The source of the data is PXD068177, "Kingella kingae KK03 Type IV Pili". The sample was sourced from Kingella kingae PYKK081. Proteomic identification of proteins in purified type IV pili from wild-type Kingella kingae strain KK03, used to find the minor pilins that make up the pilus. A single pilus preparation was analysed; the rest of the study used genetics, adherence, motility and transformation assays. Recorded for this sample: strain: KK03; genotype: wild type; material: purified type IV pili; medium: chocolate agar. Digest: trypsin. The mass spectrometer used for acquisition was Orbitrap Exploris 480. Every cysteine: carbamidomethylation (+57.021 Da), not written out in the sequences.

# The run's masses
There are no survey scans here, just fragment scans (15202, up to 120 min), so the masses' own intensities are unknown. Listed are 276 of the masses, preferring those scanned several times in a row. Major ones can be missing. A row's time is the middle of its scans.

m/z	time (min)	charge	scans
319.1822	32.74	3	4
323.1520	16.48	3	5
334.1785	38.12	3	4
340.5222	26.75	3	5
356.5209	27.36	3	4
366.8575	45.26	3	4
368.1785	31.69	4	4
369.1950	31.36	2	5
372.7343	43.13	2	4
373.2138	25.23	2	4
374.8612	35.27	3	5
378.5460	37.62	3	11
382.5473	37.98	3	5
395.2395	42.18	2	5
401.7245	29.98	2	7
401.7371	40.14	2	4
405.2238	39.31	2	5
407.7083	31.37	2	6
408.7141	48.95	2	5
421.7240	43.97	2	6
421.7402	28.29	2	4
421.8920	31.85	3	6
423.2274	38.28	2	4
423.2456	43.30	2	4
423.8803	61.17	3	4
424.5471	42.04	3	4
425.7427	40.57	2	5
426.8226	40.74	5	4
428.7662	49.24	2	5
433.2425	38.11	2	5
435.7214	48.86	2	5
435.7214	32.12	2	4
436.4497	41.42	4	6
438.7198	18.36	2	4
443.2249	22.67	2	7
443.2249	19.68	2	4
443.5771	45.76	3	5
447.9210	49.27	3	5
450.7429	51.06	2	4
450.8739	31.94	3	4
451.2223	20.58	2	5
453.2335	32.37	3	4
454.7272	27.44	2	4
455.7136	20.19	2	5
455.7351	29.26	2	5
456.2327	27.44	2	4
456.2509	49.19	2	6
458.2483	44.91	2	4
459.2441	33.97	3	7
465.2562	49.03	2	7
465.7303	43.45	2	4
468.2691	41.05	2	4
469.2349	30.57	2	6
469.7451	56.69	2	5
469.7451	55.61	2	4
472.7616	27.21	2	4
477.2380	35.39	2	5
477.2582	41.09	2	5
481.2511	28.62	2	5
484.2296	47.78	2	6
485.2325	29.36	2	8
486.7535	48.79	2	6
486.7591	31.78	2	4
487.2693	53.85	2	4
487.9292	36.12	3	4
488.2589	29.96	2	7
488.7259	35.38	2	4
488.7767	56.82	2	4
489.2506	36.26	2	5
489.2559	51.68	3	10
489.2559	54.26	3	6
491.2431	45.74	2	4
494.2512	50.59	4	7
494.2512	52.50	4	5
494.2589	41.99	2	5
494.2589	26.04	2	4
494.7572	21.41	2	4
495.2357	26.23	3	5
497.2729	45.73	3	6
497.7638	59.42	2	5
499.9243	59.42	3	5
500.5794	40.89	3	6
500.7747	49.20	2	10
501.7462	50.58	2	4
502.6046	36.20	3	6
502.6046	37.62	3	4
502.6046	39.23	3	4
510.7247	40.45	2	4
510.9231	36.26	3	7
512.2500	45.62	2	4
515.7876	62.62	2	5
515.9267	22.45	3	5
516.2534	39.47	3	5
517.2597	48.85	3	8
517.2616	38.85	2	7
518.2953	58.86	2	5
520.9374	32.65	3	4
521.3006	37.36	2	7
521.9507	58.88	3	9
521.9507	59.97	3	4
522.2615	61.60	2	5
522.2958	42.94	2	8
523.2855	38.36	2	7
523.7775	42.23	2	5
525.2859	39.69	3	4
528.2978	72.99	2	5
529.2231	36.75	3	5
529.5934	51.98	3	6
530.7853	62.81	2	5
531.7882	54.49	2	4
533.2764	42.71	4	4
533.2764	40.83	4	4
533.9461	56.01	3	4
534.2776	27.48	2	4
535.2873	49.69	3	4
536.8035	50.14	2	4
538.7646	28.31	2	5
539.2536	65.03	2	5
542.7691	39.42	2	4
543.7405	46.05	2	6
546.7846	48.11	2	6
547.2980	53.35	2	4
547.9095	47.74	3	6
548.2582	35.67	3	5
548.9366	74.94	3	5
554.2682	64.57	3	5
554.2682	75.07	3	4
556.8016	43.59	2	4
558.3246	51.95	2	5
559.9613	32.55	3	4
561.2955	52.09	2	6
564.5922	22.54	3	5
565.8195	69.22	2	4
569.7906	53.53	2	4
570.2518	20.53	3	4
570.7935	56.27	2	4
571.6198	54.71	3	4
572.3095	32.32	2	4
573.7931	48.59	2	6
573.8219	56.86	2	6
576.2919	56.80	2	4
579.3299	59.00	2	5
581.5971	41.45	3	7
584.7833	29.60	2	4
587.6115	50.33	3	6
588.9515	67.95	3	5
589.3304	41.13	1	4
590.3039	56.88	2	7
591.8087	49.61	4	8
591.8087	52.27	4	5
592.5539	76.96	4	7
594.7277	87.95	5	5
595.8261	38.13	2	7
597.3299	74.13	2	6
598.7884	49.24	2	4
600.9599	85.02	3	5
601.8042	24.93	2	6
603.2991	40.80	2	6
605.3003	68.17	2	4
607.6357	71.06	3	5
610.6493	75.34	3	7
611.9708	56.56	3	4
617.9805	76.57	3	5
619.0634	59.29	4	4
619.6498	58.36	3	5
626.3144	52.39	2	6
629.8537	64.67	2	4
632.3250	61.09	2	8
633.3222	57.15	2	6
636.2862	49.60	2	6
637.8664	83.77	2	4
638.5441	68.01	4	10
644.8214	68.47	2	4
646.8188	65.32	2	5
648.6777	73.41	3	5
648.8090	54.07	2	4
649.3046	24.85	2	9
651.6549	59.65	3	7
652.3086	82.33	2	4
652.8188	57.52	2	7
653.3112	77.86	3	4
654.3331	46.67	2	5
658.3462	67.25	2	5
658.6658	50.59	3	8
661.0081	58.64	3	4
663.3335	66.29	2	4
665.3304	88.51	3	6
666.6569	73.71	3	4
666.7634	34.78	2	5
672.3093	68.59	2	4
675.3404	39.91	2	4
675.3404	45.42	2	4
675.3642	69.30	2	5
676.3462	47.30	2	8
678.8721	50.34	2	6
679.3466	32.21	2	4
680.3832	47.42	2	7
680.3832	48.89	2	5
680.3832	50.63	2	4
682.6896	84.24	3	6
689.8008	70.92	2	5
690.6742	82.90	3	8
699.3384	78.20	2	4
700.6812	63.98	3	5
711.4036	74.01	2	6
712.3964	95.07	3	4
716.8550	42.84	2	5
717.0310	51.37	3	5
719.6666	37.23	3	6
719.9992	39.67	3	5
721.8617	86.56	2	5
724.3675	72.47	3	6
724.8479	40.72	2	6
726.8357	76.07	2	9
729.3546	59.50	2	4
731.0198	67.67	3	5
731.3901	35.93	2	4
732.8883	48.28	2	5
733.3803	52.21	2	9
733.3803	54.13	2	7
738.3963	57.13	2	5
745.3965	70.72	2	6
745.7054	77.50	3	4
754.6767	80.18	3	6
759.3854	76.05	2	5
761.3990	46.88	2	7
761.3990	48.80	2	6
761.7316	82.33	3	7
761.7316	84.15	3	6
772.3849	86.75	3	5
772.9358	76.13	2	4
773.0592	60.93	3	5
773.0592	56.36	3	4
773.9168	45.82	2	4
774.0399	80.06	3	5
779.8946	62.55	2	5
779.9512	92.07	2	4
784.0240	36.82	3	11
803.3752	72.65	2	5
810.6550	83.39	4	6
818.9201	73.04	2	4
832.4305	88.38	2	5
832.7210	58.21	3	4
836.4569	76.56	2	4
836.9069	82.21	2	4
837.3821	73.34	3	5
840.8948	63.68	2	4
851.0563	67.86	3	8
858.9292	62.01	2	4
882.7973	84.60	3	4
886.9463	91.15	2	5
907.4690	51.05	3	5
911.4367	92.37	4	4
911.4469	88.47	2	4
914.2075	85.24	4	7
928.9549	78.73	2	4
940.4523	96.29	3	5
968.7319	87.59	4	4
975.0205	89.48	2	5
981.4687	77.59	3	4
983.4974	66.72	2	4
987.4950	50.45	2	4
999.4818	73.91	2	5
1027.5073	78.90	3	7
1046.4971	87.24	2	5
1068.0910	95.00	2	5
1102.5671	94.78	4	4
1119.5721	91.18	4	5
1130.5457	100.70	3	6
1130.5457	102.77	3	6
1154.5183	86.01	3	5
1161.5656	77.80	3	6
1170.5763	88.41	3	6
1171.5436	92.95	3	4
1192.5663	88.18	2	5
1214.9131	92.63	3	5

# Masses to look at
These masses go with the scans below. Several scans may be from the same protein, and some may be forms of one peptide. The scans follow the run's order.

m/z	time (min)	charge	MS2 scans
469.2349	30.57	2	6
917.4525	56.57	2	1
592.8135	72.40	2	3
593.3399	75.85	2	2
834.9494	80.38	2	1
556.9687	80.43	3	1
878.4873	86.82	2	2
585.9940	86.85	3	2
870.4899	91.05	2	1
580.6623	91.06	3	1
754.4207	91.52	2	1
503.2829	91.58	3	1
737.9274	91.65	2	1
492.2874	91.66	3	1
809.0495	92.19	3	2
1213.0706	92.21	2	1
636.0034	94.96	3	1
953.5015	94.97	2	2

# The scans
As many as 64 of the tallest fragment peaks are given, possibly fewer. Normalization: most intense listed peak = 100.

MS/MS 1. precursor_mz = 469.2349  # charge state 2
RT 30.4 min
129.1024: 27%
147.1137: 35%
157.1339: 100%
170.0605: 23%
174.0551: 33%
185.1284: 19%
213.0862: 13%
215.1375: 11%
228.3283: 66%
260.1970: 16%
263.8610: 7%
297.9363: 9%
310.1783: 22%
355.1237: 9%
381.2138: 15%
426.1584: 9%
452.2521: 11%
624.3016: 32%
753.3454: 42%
Peak identities:
- y1-H2O, 129.10
- y1, 147.11
- a2, 157.13
- b2, 185.13
- y2, 310.18
- y3, 381.21
- y4, 452.25
- y6, 624.30
- y7, 753.35
Sequence: ALEGDAAYK (confidence 99%)
From: Elongation factor Tu (tufA_1, A0AAX2J199)

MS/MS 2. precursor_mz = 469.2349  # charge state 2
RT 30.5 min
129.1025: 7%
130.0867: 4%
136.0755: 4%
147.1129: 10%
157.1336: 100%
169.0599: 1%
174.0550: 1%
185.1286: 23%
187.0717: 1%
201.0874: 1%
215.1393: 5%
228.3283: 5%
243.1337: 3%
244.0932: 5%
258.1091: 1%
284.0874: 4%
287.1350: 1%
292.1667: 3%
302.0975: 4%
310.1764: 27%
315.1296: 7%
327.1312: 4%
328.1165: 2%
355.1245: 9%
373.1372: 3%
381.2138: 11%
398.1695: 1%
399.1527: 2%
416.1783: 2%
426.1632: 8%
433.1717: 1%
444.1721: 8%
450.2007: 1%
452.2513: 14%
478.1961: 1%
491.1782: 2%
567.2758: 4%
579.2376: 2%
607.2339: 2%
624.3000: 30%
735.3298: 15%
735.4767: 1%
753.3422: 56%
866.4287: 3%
The same precursor as scan 1 and at about the same time. Recurring here: that scan's b2, y1, y2, y3, y4, y6 and y7.
Peak identities:
- y1-H2O, 129.10
- y1-NH3, 130.09
- Imm-Y, 136.08
- y1, 147.11
- a2, 157.13
- internal-EG-H2O, 169.06
- b2, 185.13
- internal-EG, 187.07
- internal-LE-CO, 215.14
- internal-LE, 243.13
- internal-GDA, 244.09
- internal-DAA, 258.11
- internal-EGD-H2O, 284.09
- y2-H2O, 292.17
- internal-EGD, 302.10
- y2, 310.18
- internal-GDAA, 315.13
- internal-EGDA, 373.14
- y3, 381.21
- y4, 452.25
- y5, 567.28
- y6, 624.30
- y7-H2O, 735.33
- y7, 753.34
- y8, 866.43
Sequence: ALEGDAAYK (confidence 99%)
From: Elongation factor Tu (tufA_1, A0AAX2J199)

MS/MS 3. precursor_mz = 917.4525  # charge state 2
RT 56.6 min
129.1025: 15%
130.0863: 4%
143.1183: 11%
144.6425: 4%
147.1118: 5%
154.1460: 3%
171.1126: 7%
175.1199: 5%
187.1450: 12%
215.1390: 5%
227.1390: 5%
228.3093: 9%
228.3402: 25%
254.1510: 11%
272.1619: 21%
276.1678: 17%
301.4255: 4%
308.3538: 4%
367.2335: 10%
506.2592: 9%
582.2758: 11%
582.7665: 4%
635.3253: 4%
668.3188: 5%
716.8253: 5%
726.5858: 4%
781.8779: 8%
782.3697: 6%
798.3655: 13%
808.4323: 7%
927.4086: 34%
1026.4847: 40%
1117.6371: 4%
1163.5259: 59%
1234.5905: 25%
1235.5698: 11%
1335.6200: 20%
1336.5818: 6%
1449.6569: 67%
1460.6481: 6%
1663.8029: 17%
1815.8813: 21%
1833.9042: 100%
Peak identities:
- a2, 143.12
- b2, 171.11
- y1, 175.12
- internal-IT-CO, 187.15
- internal-IT, 215.14
- b3-H2O, 254.15
- b3, 272.16
- y2, 276.17
- b4-H2O, 367.23
- y4, 506.26
- y9²⁺, 582.28
- y11²⁺, 668.32
- y12-NH3²⁺, 716.83
- y13²⁺, 781.88
- y6, 798.37
- b8, 808.43
- y7, 927.41
- y8, 1026.48
- y9, 1163.53
- y10, 1234.59
- y11, 1335.62
- y12, 1449.66
- y14, 1663.80
- precursor, 1833.90
Sequence: GITINTAHVEYETETR (confidence 99%)
From: Elongation factor Tu (tufA_1, A0AAX2J199)

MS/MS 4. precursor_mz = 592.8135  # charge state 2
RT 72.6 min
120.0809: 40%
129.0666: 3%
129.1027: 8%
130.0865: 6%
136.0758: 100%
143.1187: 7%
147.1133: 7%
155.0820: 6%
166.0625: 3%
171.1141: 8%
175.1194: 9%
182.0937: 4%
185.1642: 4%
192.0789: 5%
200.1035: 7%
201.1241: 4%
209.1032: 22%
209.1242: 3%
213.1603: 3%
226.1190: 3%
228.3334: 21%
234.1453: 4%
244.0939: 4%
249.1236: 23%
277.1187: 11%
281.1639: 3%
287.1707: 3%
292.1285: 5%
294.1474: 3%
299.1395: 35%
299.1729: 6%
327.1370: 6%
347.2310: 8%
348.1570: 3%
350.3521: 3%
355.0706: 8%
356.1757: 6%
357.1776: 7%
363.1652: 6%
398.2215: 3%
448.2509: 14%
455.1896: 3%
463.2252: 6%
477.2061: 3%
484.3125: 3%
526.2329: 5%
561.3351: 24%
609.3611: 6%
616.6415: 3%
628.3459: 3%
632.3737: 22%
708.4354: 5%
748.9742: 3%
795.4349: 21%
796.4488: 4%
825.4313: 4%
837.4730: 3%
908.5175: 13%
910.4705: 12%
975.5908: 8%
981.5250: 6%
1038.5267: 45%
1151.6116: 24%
Peak identities:
- Imm-F, 120.08
- y1-H2O, 129.10
- y1-NH3, 130.09
- Imm-Y, 136.08
- y1, 147.11
- internal-VL-CO, 185.16
- internal-LS, 201.12
- internal-VL, 213.16
- y2, 234.15
- a2, 249.12
- b2, 277.12
- y3, 347.23
- b3, 348.16
- b4, 477.21
- y5, 609.36
- y6, 708.44
- y7, 837.47
- y8, 908.52
- b9, 1038.53
Sequence: FEAEVYVLSK (confidence 99%)
From: Elongation factor Tu (tufA_1, A0AAX2J199)

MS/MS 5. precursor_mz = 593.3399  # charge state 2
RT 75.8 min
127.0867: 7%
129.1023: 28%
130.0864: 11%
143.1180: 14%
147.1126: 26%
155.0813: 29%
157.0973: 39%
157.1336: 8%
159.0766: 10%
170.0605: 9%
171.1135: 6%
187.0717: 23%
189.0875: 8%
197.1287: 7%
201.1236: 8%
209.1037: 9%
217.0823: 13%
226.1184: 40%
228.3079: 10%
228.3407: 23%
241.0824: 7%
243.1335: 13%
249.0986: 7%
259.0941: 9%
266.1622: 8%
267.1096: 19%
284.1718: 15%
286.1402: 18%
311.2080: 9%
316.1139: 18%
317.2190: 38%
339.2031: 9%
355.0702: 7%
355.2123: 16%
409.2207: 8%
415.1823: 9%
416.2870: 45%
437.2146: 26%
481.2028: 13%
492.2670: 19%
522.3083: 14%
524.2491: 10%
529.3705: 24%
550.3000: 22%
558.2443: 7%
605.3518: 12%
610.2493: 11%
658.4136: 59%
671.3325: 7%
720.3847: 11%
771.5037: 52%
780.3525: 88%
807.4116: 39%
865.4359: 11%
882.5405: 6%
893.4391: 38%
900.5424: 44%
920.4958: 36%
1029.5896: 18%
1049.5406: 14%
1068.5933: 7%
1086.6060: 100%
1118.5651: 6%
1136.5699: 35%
Peak identities:
- a2, 129.10
- y1-NH3, 130.09
- y1, 147.11
- b2, 157.10
- b3, 286.14
- internal-GEE, 316.11
- y3, 317.22
- b4, 415.18
- y4, 416.29
- y5, 529.37
- y6, 658.41
- y7, 771.50
- y8, 900.54
- y9, 1029.59
- y10-H2O, 1068.59
- y10, 1086.61
Sequence: VGEEIEIVGLK (confidence 99%)
From: Elongation factor Tu (tufA_1, A0AAX2J199)
Probably co-isolated: AVEHLDDLPGALSELSDLHAHK (4+), giving b2 171.11, y2 284.17, y3 355.21, b4 437.21, y4 492.27, b5 550.30, y5 605.35, y6 720.38, b7 780.35, y7 807.41, b8 893.44, y8 920.50, y9 1049.54, y10 1136.57

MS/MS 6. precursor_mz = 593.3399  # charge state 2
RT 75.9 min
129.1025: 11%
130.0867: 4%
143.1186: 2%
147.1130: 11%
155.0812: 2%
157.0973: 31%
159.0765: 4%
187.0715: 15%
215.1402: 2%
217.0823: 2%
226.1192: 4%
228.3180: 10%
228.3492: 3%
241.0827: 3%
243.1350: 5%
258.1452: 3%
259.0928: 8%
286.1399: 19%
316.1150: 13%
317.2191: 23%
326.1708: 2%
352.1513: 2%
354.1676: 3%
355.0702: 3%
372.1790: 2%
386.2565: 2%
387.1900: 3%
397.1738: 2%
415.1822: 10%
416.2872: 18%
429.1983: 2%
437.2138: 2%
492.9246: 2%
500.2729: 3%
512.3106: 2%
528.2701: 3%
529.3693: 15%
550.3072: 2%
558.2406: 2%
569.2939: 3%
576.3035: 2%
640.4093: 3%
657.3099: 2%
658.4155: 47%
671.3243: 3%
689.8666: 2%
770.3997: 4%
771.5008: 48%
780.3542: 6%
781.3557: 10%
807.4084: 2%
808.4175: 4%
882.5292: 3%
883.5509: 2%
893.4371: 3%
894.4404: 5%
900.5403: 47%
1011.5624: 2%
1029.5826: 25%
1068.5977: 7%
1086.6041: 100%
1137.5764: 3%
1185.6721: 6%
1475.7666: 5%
The same precursor as scan 5 and at about the same time. Shared peaks include scan 5's y3, y4, y5, y6, y7, y8, y9 and y10.
Peak identities:
- a2, 129.10
- y1-NH3, 130.09
- y1, 147.11
- b2, 157.10
- internal-GE-CO, 159.08
- internal-GE, 187.07
- internal-EI-CO, 215.14
- internal-EE-H2O, 241.08
- internal-EI, 243.14
- a3, 258.15
- internal-EE, 259.09
- b3, 286.14
- internal-GEE, 316.12
- y3, 317.22
- internal-EEI-H2O, 354.17
- internal-EEI, 372.18
- y7²⁺, 386.26
- a4, 387.19
- b4-H2O, 397.17
- b4, 415.18
- y4, 416.29
- internal-GEEI, 429.20
- a5, 500.27
- b5, 528.27
- y5, 529.37
- y6-H2O, 640.41
- b6, 657.31
- y6, 658.42
- b7, 770.40
- y7, 771.50
- y8-H2O, 882.53
- y8, 900.54
- y9, 1029.58
- y10-H2O, 1068.60
- y10, 1086.60
- precursor, 1185.67
Sequence: VGEEIEIVGLK (confidence 99%)
From: Elongation factor Tu (tufA_1, A0AAX2J199)
Probably co-isolated: AVEHLDDLPGALSELSDLHAHK (4+), giving b4 437.21, b7 780.35, y7 807.41, b8 893.44

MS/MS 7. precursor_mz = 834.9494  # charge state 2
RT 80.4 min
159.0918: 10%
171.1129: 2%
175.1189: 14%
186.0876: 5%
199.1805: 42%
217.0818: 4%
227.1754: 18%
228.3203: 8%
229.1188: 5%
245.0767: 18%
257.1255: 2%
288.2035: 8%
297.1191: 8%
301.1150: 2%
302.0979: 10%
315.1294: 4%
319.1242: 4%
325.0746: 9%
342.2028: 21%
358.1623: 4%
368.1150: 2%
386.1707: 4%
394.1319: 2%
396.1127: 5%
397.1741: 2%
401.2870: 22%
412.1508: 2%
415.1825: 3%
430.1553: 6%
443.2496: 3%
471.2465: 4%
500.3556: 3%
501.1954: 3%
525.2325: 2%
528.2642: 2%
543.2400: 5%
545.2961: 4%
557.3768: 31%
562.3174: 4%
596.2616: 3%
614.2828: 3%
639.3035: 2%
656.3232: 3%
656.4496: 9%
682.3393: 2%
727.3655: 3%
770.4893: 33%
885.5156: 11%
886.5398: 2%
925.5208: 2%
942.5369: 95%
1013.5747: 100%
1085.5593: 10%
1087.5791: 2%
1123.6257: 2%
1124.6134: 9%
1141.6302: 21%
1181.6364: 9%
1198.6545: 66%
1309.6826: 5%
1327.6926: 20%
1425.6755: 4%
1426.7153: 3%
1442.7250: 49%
Peak identities:
- y1, 175.12
- internal-GQ, 186.09
- a2, 199.18
- internal-DE-CO, 217.08
- b2, 227.18
- internal-LD, 229.12
- internal-DE, 245.08
- internal-GQA, 257.13
- y2, 288.20
- internal-EGQ-H2O, 297.12
- internal-DEG, 302.10
- internal-EGQ, 315.13
- b3, 342.20
- internal-LDE, 358.16
- y3, 401.29
- internal-LDEG, 415.18
- internal-DEGQ, 430.16
- a4, 443.25
- b4, 471.25
- y4, 500.36
- b5, 528.26
- y5, 557.38
- y11-H2O²⁺, 562.32
- b6-NH3, 639.30
- b6, 656.32
- y6, 656.45
- b7, 727.37
- y7, 770.49
- y8, 885.52
- y9, 942.54
- y10, 1013.57
- y11-H2O, 1123.63
- y11-NH3, 1124.61
- y11, 1141.63
- y12-NH3, 1181.64
- y12, 1198.65
- y13-H2O, 1309.68
- y13, 1327.69
- y14, 1442.73
Sequence: LLDEGQAGDNVGVLLR (confidence 99%)
From: Elongation factor Tu (tufA_1, A0AAX2J199)

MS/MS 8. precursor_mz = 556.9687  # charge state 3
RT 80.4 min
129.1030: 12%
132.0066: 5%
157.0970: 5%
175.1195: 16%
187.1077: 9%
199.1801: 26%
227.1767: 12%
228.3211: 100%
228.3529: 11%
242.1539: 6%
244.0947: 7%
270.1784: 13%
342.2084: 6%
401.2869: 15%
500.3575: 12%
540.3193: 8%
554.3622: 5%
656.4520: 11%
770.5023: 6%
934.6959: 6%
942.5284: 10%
The same neutral mass as scan 7, at another charge and at about the same time. Shared peaks include that scan's b2, b3, y1, y3, y4, y6, y7 and y9.
Peak identities:
- y1, 175.12
- a2, 199.18
- b2, 227.18
- internal-AGD, 244.09
- b3, 342.21
- y3, 401.29
- y4, 500.36
- y6, 656.45
- y7, 770.50
- y9, 942.53
Sequence: LLDEGQAGDNVGVLLR (confidence 99%)
From: Elongation factor Tu (tufA_1, A0AAX2J199)

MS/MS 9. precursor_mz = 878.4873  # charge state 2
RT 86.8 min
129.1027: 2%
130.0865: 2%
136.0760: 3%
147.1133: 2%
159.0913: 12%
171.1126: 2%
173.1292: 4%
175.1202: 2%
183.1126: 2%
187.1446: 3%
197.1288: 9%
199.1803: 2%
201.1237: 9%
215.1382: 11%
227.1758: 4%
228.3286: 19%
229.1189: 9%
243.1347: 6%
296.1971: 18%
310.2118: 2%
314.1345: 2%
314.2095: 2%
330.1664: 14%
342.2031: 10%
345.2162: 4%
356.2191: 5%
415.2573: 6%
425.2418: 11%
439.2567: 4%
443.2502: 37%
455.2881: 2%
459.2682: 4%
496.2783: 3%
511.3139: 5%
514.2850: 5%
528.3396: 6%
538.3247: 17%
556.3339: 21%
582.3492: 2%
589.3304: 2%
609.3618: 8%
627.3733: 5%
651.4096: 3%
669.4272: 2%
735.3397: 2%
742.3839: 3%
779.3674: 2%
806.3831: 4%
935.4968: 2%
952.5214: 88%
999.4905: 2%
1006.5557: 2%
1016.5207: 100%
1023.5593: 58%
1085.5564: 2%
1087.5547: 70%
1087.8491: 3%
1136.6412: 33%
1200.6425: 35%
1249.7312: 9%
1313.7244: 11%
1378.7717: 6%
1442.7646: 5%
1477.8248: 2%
Peak identities:
- internal-GL, 171.11
- internal-TV-CO, 173.13
- y1, 175.12
- internal-TV-H2O, 183.11
- a2, 187.14
- b2-H2O, 197.13
- internal-LI-CO, 199.18
- internal-TV, 201.12
- b2, 215.14
- internal-LI, 227.18
- internal-VE, 229.12
- internal-EL, 243.13
- b3-H2O, 296.20
- b3, 314.21
- internal-TVE, 330.17
- internal-VEL, 342.20
- internal-ELI, 356.22
- a4, 415.26
- b4-H2O, 425.24
- b4, 443.25
- internal-VELI, 455.29
- y4, 459.27
- a5, 528.34
- b5-H2O, 538.32
- b5, 556.33
- b6-H2O, 651.41
- y6, 735.34
- y7-CH4SO, 742.38
- y7, 806.38
- y9-CH4SO, 952.52
- y9-NH3, 999.49
- y9, 1016.52
- y10-CH4SO, 1023.56
- y10, 1087.55
- y11-CH4SO, 1136.64
- y11, 1200.64
- y12-CH4SO, 1249.73
- y12, 1313.72
- y13-CH4SO, 1378.77
- y13, 1442.76
Sequence: ITVELIAPIAM(ox)ENGLR (confidence 99%)
From: Elongation factor Tu (tufA_1, A0AAX2J199)

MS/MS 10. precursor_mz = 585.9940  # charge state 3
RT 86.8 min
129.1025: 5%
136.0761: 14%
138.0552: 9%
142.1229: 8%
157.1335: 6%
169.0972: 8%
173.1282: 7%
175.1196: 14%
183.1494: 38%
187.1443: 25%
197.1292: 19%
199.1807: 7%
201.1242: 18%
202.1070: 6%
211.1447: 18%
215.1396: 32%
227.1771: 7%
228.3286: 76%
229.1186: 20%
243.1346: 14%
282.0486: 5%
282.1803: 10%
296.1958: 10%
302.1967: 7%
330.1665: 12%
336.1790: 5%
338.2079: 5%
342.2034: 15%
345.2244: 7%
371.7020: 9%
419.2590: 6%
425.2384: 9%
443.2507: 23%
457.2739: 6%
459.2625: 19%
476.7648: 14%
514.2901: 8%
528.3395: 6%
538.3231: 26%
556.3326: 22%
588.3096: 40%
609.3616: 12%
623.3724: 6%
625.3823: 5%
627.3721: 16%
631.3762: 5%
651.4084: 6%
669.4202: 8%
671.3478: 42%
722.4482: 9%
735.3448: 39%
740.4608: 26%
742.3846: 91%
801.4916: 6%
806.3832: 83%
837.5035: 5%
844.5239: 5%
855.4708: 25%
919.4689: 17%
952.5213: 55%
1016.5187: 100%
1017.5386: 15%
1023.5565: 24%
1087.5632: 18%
The same neutral mass as scan 9, at another charge and at about the same time. The peaks in common include scan 9's b4, b5, y1, y4, y6, y7, y9 and y10.
Peak identities:
- internal-AP, 169.10
- internal-TV-CO, 173.13
- y1, 175.12
- internal-PI-CO, 183.15
- a2, 187.14
- b2-H2O, 197.13
- internal-LI-CO, 199.18
- internal-TV, 201.12
- internal-PI, 211.14
- b2, 215.14
- internal-LI, 227.18
- internal-VE, 229.12
- internal-EL, 243.13
- internal-IAP, 282.18
- b3-H2O, 296.20
- internal-TVE, 330.17
- internal-VEL, 342.20
- y3, 345.22
- b4-H2O, 425.24
- b4, 443.25
- y4, 459.26
- a5, 528.34
- b5-H2O, 538.32
- b5, 556.33
- y5, 588.31
- b6-H2O, 651.41
- b6, 669.42
- y6-CH4SO, 671.35
- b7-H2O, 722.45
- y6, 735.34
- b7, 740.46
- y7-CH4SO, 742.38
- y7, 806.38
- b8, 837.50
- y8-CH4SO, 855.47
- y8, 919.47
- y9-CH4SO, 952.52
- y9, 1016.52
- y10-CH4SO, 1023.56
- y10, 1087.56
Sequence: ITVELIAPIAM(ox)ENGLR (confidence 99%)
From: Elongation factor Tu (tufA_1, A0AAX2J199)

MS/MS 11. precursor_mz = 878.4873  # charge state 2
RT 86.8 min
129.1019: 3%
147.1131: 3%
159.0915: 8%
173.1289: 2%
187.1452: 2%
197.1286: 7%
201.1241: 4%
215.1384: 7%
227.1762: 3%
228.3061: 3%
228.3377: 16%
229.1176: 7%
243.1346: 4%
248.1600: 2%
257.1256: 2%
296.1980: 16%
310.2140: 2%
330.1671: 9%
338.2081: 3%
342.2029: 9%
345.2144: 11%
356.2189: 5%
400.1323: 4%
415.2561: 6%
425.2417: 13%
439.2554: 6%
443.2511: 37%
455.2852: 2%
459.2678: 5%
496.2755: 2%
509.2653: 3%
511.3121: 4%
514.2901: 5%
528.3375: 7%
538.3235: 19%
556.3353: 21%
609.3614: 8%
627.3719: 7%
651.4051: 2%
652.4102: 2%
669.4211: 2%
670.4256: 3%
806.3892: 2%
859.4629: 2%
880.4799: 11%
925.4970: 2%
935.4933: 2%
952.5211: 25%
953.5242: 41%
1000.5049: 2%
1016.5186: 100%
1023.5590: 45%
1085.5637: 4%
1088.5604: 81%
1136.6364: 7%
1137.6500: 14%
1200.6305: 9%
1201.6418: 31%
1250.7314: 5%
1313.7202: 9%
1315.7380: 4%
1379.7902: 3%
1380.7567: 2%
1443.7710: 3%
The same precursor as scan 9 and at about the same time. Recurring here: that scan's b2, b4, b5, y4, y7, y9, y11 and y12.
Peak identities:
- a2, 187.15
- b2-H2O, 197.13
- b2, 215.14
- b3-H2O, 296.20
- internal-TVE, 330.17
- internal-ELI-H2O, 338.21
- internal-VEL, 342.20
- internal-ELI, 356.22
- a4, 415.26
- b4-H2O, 425.24
- b4, 443.25
- internal-VELI, 455.29
- y4, 459.27
- a5, 528.34
- b5-H2O, 538.32
- b5, 556.34
- b6-H2O, 651.41
- b6, 669.42
- y7, 806.39
- y9-CH4SO, 952.52
- y9, 1016.52
- y10-CH4SO, 1023.56
- y11-CH4SO, 1136.64
- y11, 1200.63
- y12, 1313.72
Sequence: ITVELIAPIAM(ox)ENGLR (confidence 90%)
From: Elongation factor Tu (tufA_1, A0AAX2J199)

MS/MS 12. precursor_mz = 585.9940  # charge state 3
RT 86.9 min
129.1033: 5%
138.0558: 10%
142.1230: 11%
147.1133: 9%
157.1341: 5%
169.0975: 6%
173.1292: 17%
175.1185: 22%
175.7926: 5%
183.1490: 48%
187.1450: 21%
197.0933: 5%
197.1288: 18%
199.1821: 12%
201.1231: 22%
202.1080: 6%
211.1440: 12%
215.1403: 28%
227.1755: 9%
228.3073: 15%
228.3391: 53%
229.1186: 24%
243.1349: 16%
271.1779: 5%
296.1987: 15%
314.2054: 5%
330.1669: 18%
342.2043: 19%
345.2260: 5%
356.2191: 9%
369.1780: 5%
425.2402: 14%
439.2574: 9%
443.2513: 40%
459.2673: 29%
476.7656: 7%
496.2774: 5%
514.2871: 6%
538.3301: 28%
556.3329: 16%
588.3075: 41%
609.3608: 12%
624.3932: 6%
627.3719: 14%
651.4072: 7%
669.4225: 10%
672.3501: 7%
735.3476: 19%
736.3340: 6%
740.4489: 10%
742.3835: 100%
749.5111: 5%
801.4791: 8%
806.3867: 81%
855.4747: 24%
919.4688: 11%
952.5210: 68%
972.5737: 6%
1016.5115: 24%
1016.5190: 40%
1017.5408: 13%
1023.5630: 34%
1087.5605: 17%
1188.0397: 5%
Same precursor as scan 10 and at about the same time. Shared peaks include scan 10's y3, y4, y5, y6, y7, y8, y9 and y10.
Peak identities:
- internal-AP, 169.10
- internal-TV-CO, 173.13
- y1, 175.12
- internal-PI-CO, 183.15
- a2, 187.15
- b2-H2O, 197.13
- internal-LI-CO, 199.18
- internal-TV, 201.12
- internal-PI, 211.14
- b2, 215.14
- internal-LI, 227.18
- internal-VE, 229.12
- internal-EL, 243.13
- y2-NH3, 271.18
- b3-H2O, 296.20
- b3, 314.21
- internal-TVE, 330.17
- internal-VEL, 342.20
- y3, 345.23
- internal-ELI, 356.22
- b4-H2O, 425.24
- b4, 443.25
- y4, 459.27
- b5-H2O, 538.33
- b5, 556.33
- y5, 588.31
- b6-H2O, 651.41
- b6, 669.42
- y6, 735.35
- b7, 740.45
- y7-CH4SO, 742.38
- y7, 806.39
- y8-CH4SO, 855.47
- y8, 919.47
- y9-CH4SO, 952.52
- y9, 1016.52
- y10-CH4SO, 1023.56
- y10, 1087.56
Sequence: ITVELIAPIAM(ox)ENGLR (confidence 99%)
From: Elongation factor Tu (tufA_1, A0AAX2J199)

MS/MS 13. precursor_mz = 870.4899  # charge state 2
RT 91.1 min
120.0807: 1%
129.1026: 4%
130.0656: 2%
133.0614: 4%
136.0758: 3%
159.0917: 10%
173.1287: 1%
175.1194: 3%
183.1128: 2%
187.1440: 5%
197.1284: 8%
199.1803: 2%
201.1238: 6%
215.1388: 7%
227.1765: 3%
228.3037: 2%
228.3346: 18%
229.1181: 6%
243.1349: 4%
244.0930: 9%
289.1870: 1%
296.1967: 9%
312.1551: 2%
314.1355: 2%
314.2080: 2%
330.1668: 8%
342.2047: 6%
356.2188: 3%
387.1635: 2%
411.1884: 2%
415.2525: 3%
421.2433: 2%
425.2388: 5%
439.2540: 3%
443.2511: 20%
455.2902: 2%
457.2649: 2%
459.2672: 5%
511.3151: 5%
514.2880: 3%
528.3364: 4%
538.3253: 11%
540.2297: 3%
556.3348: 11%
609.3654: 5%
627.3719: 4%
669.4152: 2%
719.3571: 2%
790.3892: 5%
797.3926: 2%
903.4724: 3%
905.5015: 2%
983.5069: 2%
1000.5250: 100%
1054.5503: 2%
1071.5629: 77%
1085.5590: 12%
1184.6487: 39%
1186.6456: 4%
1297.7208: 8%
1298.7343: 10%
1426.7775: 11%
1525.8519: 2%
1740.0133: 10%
Relative to scan 9, this peptide measures about 15.99 Da lighter. Recurring here: scan 9's b2, b3, b4, b5, y1 and y4. Shifted by that mass: scan 9's y6 to 719.36, y7 to 790.39, y9 to 1000.53, y10 to 1071.56, y11 to 1184.65.
Peak identities:
- internal-TV-CO, 173.13
- y1, 175.12
- internal-TV-H2O, 183.11
- a2, 187.14
- b2-H2O, 197.13
- internal-LI-CO, 199.18
- internal-TV, 201.12
- b2, 215.14
- internal-LI, 227.18
- internal-VE, 229.12
- internal-EL, 243.13
- internal-EN, 244.09
- b3-H2O, 296.20
- internal-TVE-H2O, 312.16
- b3, 314.21
- internal-TVE, 330.17
- internal-VEL, 342.20
- internal-ELI, 356.22
- a4, 415.25
- b4-H2O, 425.24
- b4, 443.25
- internal-VELI, 455.29
- y4, 459.27
- a5, 528.34
- b5-H2O, 538.33
- b5, 556.33
- b6, 669.42
- y6, 719.36
- y7, 790.39
- y8, 903.47
- y9-NH3, 983.51
- y9, 1000.53
- y10, 1071.56
- y11, 1184.65
- y12, 1297.72
- y12 isotope, 1298.73
- y13, 1426.78
- y14, 1525.85
Sequence: ITVELIAPIAMENGLR (confidence 99%)
From: Elongation factor Tu (tufA_1, A0AAX2J199)

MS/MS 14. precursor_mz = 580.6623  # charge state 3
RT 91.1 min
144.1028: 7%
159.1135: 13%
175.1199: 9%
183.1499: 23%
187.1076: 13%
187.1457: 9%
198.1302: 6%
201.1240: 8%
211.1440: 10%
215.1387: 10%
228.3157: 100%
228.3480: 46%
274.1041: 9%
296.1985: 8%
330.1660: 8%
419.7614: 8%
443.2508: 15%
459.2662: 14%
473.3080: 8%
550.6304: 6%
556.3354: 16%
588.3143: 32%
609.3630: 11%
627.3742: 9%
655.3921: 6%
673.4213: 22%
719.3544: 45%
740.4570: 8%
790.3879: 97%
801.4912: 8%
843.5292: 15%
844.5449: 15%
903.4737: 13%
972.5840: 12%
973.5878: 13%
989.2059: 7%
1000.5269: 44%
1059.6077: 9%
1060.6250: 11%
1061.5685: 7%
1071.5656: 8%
The same neutral mass as scan 13, at another charge and at about the same time. Shared peaks include that scan's b5, y1, y4, y6, y7, y8, y9 and y10.
Peak identities:
- y1, 175.12
- internal-PI-CO, 183.15
- a2, 187.15
- internal-TV, 201.12
- internal-PI, 211.14
- b2, 215.14
- b3-H2O, 296.20
- internal-TVE, 330.17
- b4, 443.25
- y4, 459.27
- b5, 556.34
- y5, 588.31
- y6, 719.35
- b7, 740.46
- y7, 790.39
- y8, 903.47
- y9, 1000.53
- y10, 1071.57
Sequence: ITVELIAPIAMENGLR (confidence 99%)
From: Elongation factor Tu (tufA_1, A0AAX2J199)

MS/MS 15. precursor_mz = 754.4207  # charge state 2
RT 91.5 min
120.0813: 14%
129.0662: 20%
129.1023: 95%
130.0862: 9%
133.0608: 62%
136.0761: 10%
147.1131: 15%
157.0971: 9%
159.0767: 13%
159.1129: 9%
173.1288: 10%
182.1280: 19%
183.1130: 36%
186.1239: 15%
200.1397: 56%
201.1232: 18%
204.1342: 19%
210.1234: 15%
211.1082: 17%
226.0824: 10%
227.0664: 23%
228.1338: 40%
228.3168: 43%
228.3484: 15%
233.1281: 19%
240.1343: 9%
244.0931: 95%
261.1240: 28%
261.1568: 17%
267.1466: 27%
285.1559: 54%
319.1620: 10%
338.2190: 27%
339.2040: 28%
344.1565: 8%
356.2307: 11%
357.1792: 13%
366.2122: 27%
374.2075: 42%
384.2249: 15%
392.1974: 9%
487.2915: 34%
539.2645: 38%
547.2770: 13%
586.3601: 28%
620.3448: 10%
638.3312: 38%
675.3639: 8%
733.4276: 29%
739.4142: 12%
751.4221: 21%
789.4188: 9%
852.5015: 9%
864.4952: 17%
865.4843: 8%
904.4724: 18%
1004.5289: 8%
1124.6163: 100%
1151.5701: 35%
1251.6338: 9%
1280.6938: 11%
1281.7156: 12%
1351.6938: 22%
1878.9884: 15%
Peak identities:
- Imm-F, 120.08
- y1-H2O, 129.10
- y1-NH3, 130.09
- Imm-Y, 136.08
- y1, 147.11
- a2, 200.14
- b2-H2O, 210.12
- b2-NH3, 211.11
- b2, 228.13
- y2, 261.16
- b3-H2O, 267.15
- b3, 285.16
- a4, 356.23
- b4-H2O, 366.21
- internal-PYI, 374.21
- b4, 384.22
- y3, 392.20
- internal-PYII, 487.29
- y4, 539.26
- internal-PYIIV, 586.36
- y5, 638.33
- internal-PYIIVF, 733.43
- b7-H2O, 739.41
- y6, 751.42
- b8-H2O, 852.50
- y7, 864.50
- y9, 1124.62
- y11, 1280.69
Sequence: QVGVPYIIVFMNK (confidence 99%)
From: Elongation factor Tu (tufA_1, A0AAX2J199)

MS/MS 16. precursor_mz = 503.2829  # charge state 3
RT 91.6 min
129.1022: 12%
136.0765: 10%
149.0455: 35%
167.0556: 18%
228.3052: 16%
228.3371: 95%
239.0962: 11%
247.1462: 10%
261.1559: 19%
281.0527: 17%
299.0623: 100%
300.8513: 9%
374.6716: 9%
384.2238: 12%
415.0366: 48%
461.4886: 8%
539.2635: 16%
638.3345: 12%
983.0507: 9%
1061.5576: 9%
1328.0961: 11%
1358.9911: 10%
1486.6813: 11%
The same neutral mass as scan 15, in a different charge state and at about the same time. Shared peaks include that scan's b4, y2, y4 and y5.
Peak identities:
- y1-H2O, 129.10
- Imm-Y, 136.08
- y2, 261.16
- b4, 384.22
- y4, 539.26
- y5, 638.33
Sequence: QVGVPYIIVFMNK (confidence 90%)
From: Elongation factor Tu (tufA_1, A0AAX2J199)

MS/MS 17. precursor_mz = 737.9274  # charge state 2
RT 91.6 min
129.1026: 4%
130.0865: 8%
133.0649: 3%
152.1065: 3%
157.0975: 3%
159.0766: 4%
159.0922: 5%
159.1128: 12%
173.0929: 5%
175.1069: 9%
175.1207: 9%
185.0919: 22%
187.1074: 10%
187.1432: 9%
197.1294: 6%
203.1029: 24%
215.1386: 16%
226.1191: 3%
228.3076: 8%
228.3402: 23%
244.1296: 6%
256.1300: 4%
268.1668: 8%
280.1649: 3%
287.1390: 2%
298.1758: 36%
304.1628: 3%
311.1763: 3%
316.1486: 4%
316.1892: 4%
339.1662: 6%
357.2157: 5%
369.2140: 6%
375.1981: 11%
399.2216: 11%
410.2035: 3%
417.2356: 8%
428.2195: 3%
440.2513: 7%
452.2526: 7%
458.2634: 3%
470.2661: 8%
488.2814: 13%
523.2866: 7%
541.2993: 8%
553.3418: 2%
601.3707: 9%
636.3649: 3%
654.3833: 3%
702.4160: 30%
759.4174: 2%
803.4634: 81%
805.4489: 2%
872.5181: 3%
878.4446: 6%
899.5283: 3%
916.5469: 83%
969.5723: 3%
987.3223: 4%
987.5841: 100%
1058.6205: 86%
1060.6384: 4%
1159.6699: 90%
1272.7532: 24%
Peak identities:
- internal-TA, 173.09
- a2, 175.11
- y1, 175.12
- b2-H2O, 185.09
- internal-TL-CO, 187.14
- internal-TL-H2O, 197.13
- b2, 203.10
- internal-TL, 215.14
- internal-TAA-H2O, 226.12
- internal-TAA, 244.13
- y2-NH3, 287.14
- b3-H2O, 298.18
- y2, 304.16
- b3, 316.19
- internal-LTAA, 357.22
- y3, 375.20
- b4-H2O, 399.22
- b4, 417.24
- b5-H2O, 470.27
- y4, 488.28
- b6-H2O, 541.30
- y5, 601.37
- b7-H2O, 654.38
- y6, 702.42
- y7, 803.46
- y8-NH3, 899.53
- y8, 916.55
- b10-H2O, 969.57
- y10, 1058.62
- y11, 1159.67
- y12, 1272.75
Sequence: TTLTAALTTILAER (confidence 99%)
From: Elongation factor Tu (tufA_1, A0AAX2J199)

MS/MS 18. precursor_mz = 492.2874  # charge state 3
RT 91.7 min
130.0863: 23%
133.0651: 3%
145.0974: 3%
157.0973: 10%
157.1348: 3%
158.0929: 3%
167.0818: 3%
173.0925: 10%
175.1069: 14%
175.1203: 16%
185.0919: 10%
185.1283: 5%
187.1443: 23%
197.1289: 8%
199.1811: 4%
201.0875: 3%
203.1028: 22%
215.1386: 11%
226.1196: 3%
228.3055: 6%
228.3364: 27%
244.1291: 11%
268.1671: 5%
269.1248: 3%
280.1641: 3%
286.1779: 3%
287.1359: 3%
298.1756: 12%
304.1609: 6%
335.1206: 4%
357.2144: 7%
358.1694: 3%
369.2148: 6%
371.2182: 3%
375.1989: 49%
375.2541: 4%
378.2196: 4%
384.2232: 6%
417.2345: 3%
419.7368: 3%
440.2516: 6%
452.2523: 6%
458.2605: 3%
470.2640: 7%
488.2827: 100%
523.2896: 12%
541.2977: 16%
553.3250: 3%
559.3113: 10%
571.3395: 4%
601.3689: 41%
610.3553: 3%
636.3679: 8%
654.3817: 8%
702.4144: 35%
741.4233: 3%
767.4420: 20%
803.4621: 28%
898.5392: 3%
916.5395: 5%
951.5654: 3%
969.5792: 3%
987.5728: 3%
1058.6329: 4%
Same neutral mass as scan 17, at another charge and at about the same time. The peaks in common include that scan's y1, y2, y3, y4, y5, y6, y7 and y8.
Peak identities:
- internal-TA-CO, 145.10
- internal-AL-CO, 157.13
- y1-NH3, 158.09
- internal-TA, 173.09
- a2, 175.11
- y1, 175.12
- b2-H2O, 185.09
- internal-AL, 185.13
- internal-TL-CO, 187.14
- internal-TL-H2O, 197.13
- internal-AE, 201.09
- b2, 203.10
- internal-TL, 215.14
- internal-TAA-H2O, 226.12
- internal-TAA, 244.13
- internal-LTA-H2O, 268.17
- internal-LTA, 286.18
- y2-NH3, 287.14
- b3-H2O, 298.18
- y2, 304.16
- internal-LTAA, 357.21
- y3-NH3, 358.17
- y3, 375.20
- b4, 417.23
- b5-H2O, 470.26
- y4, 488.28
- b6-H2O, 541.30
- b6, 559.31
- y5, 601.37
- b7-H2O, 654.38
- y6, 702.41
- y7, 803.46
- y8-H2O, 898.54
- y8, 916.54
- b10, 987.57
Sequence: TTLTAALTTILAER (confidence 99%)
From: Elongation factor Tu (tufA_1, A0AAX2J199)

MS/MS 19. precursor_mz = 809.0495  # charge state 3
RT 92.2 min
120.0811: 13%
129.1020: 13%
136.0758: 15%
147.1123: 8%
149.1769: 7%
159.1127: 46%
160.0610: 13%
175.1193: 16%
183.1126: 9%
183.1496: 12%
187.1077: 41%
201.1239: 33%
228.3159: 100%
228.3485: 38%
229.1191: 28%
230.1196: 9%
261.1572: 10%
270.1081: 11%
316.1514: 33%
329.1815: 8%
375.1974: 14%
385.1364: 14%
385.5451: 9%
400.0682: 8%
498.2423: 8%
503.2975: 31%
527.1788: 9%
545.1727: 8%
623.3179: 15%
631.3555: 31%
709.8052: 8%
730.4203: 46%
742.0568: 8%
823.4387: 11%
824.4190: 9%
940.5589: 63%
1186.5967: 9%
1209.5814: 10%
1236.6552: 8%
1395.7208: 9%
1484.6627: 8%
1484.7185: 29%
Peak identities:
- Imm-F, 120.08
- Imm-Y, 136.08
- y1, 175.12
- a2, 201.12
- b2, 229.12
- b2 isotope, 230.12
- internal-PGD, 270.11
- internal-GSAL, 329.18
- internal-PGDD, 385.14
- y5, 503.30
- y6, 631.36
- y7, 730.42
- y9, 940.56
- y14, 1484.72
Sequence: DLLSSYDFPGDDCPIVQGSALR (confidence 90%)
From: Elongation factor Tu (tufA_1, A0AAX2J199)

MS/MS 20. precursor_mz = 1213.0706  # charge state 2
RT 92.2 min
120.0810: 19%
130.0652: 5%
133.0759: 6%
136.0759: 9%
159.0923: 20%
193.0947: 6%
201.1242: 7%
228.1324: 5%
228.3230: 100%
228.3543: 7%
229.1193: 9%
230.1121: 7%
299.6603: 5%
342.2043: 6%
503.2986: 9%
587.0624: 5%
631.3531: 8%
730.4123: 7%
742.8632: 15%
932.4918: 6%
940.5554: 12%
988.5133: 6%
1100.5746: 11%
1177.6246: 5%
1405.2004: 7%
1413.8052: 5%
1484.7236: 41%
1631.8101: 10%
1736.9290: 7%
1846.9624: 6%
Same neutral mass as scan 19, in a different charge state and at about the same time. Shared peaks include that scan's b2, y5, y6, y7, y9 and y14.
Peak identities:
- Imm-F, 120.08
- Imm-Y, 136.08
- a2, 201.12
- b2, 229.12
- b3, 342.20
- y5, 503.30
- y6, 631.35
- y7, 730.41
- y14²⁺, 742.86
- y9, 940.56
- y10, 1100.57
- y14, 1484.72
- y15, 1631.81
Sequence: DLLSSYDFPGDDCPIVQGSALR (confidence 90%)
From: Elongation factor Tu (tufA_1, A0AAX2J199)

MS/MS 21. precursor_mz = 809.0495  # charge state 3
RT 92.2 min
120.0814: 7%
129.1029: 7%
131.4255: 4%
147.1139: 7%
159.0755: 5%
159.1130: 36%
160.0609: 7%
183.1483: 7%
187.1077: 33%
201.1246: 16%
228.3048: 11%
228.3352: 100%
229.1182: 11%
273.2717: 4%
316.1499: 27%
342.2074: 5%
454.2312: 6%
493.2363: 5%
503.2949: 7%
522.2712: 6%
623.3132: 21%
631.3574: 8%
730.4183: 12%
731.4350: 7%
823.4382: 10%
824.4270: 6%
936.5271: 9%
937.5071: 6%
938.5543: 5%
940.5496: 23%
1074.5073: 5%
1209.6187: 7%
Same precursor as scan 19 and at about the same time. Shared peaks include scan 19's b2, y5, y6, y7 and y9.
Peak identities:
- Imm-F, 120.08
- a2, 201.12
- b2, 229.12
- b3, 342.21
- y5, 503.29
- y6, 631.36
- y7, 730.42
- y9, 940.55
Sequence: DLLSSYDFPGDDCPIVQGSALR (confidence 90%)
From: Elongation factor Tu (tufA_1, A0AAX2J199)

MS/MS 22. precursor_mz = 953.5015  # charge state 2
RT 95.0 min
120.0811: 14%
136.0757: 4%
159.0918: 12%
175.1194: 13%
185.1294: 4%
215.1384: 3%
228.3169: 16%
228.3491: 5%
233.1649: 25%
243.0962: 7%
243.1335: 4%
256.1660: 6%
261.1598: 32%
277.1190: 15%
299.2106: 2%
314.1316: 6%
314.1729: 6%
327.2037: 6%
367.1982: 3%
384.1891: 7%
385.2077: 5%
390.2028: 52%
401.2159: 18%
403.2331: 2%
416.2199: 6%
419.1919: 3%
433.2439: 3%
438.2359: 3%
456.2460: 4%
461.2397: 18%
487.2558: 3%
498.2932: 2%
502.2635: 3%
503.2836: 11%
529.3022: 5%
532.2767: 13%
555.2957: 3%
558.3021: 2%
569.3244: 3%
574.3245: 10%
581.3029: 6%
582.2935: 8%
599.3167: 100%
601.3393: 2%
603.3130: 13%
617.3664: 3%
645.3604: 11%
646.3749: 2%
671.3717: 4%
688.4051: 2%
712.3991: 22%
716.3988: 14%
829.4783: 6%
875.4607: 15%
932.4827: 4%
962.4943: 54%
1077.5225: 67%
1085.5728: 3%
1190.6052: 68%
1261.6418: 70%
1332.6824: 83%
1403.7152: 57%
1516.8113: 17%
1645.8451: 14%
Peak identities:
- Imm-F, 120.08
- Imm-Y, 136.08
- y1, 175.12
- internal-LA, 185.13
- internal-EL-CO, 215.14
- a2, 233.16
- internal-EL, 243.13
- internal-LAA, 256.17
- b2, 261.16
- internal-FE, 277.12
- internal-ELA, 314.17
- internal-LAAA, 327.20
- y3-NH3, 384.19
- internal-ELAA, 385.21
- b3, 390.20
- y3, 401.22
- internal-FELA, 461.24
- y4, 502.26
- b4, 503.28
- b5, 574.32
- y5-H2O, 581.30
- y5-NH3, 582.29
- y5, 599.32
- a6, 617.37
- b6, 645.36
- a7, 688.41
- y6, 712.40
- b7, 716.40
- b8, 829.48
- y7, 875.46
- y8, 962.49
- y9, 1077.52
- y10, 1190.61
- y11, 1261.64
- y12, 1332.68
- y13, 1403.72
- y14, 1516.81
- y15, 1645.85
Sequence: IFELAAALDSYIPTPER (confidence 99%)
From: Elongation factor Tu (tufA_1, A0AAX2J199)

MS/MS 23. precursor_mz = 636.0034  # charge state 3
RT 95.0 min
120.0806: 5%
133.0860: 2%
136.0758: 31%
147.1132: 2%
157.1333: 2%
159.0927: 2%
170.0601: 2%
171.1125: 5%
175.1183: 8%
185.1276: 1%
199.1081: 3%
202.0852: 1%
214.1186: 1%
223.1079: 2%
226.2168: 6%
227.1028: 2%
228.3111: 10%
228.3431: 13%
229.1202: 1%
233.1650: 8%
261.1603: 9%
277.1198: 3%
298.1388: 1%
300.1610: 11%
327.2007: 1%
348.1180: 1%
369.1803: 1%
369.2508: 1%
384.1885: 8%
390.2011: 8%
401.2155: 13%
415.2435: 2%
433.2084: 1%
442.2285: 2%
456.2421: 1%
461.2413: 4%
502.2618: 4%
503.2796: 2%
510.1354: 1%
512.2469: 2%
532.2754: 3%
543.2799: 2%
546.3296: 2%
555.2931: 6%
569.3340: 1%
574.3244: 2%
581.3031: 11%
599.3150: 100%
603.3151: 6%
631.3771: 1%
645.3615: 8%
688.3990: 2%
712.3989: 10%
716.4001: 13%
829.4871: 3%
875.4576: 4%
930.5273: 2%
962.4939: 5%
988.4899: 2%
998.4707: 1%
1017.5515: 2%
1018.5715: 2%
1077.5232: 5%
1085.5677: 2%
The same neutral mass as scan 22, at another charge and at about the same time. The peaks in common include that scan's y1, y3, y4, y5, y6, y7, y8 and y9.
Peak identities:
- Imm-F, 120.08
- Imm-Y, 136.08
- internal-LA-CO, 157.13
- internal-PT-CO, 171.11
- y1, 175.12
- internal-LA, 185.13
- internal-PT, 199.11
- internal-AAA, 214.12
- internal-PE, 227.10
- internal-LD, 229.12
- a2, 233.17
- b2, 261.16
- internal-FE, 277.12
- y5²⁺, 300.16
- internal-LAAA, 327.20
- y3-NH3, 384.19
- b3, 390.20
- y3, 401.22
- internal-FELA, 461.24
- y4, 502.26
- a5, 546.33
- b5, 574.32
- y5-H2O, 581.30
- y5, 599.32
- b6, 645.36
- a7, 688.40
- y6, 712.40
- b7, 716.40
- b8, 829.49
- y7, 875.46
- y8, 962.49
- y9, 1077.52
Sequence: IFELAAALDSYIPTPER (confidence 99%)
From: Elongation factor Tu (tufA_1, A0AAX2J199)

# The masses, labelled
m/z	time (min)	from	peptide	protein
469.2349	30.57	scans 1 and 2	ALEGDAAYK	Elongation factor Tu (A0AAX2J199)
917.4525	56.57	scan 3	GITINTAHVEYETETR	Elongation factor Tu (A0AAX2J199)
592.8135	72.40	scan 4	FEAEVYVLSK	Elongation factor Tu (A0AAX2J199)
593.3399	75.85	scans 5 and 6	VGEEIEIVGLK	Elongation factor Tu (A0AAX2J199)
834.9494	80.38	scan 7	LLDEGQAGDNVGVLLR	Elongation factor Tu (A0AAX2J199)
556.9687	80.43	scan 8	LLDEGQAGDNVGVLLR	Elongation factor Tu (A0AAX2J199)
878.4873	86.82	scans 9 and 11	ITVELIAPIAM(ox)ENGLR	Elongation factor Tu (A0AAX2J199)
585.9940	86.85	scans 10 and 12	ITVELIAPIAM(ox)ENGLR	Elongation factor Tu (A0AAX2J199)
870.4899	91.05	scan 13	ITVELIAPIAMENGLR	Elongation factor Tu (A0AAX2J199)
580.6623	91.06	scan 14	ITVELIAPIAMENGLR	Elongation factor Tu (A0AAX2J199)
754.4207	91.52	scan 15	QVGVPYIIVFMNK	Elongation factor Tu (A0AAX2J199)
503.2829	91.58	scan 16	QVGVPYIIVFMNK	Elongation factor Tu (A0AAX2J199)
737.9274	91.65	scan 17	TTLTAALTTILAER	Elongation factor Tu (A0AAX2J199)
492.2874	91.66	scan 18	TTLTAALTTILAER	Elongation factor Tu (A0AAX2J199)
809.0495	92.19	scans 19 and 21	DLLSSYDFPGDDCPIVQGSALR	Elongation factor Tu (A0AAX2J199)
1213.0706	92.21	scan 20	DLLSSYDFPGDDCPIVQGSALR	Elongation factor Tu (A0AAX2J199)
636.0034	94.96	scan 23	IFELAAALDSYIPTPER	Elongation factor Tu (A0AAX2J199)
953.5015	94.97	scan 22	IFELAAALDSYIPTPER	Elongation factor Tu (A0AAX2J199)

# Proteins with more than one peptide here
- Scans 1, 2, 3, 4, 5, 6, 7, 8, 9, 10, 11, 12, 13, 14, 15, 16, 17, 18, 19, 20, 21, 22 and 23: 10 peptides of Elongation factor Tu (tufA_1, A0AAX2J199). These scans cover residues 26-39, 60-75, 125-137, 156-186, 189-205, 239-249, 265-280, 305-314 and 359-374 of its 394 residues.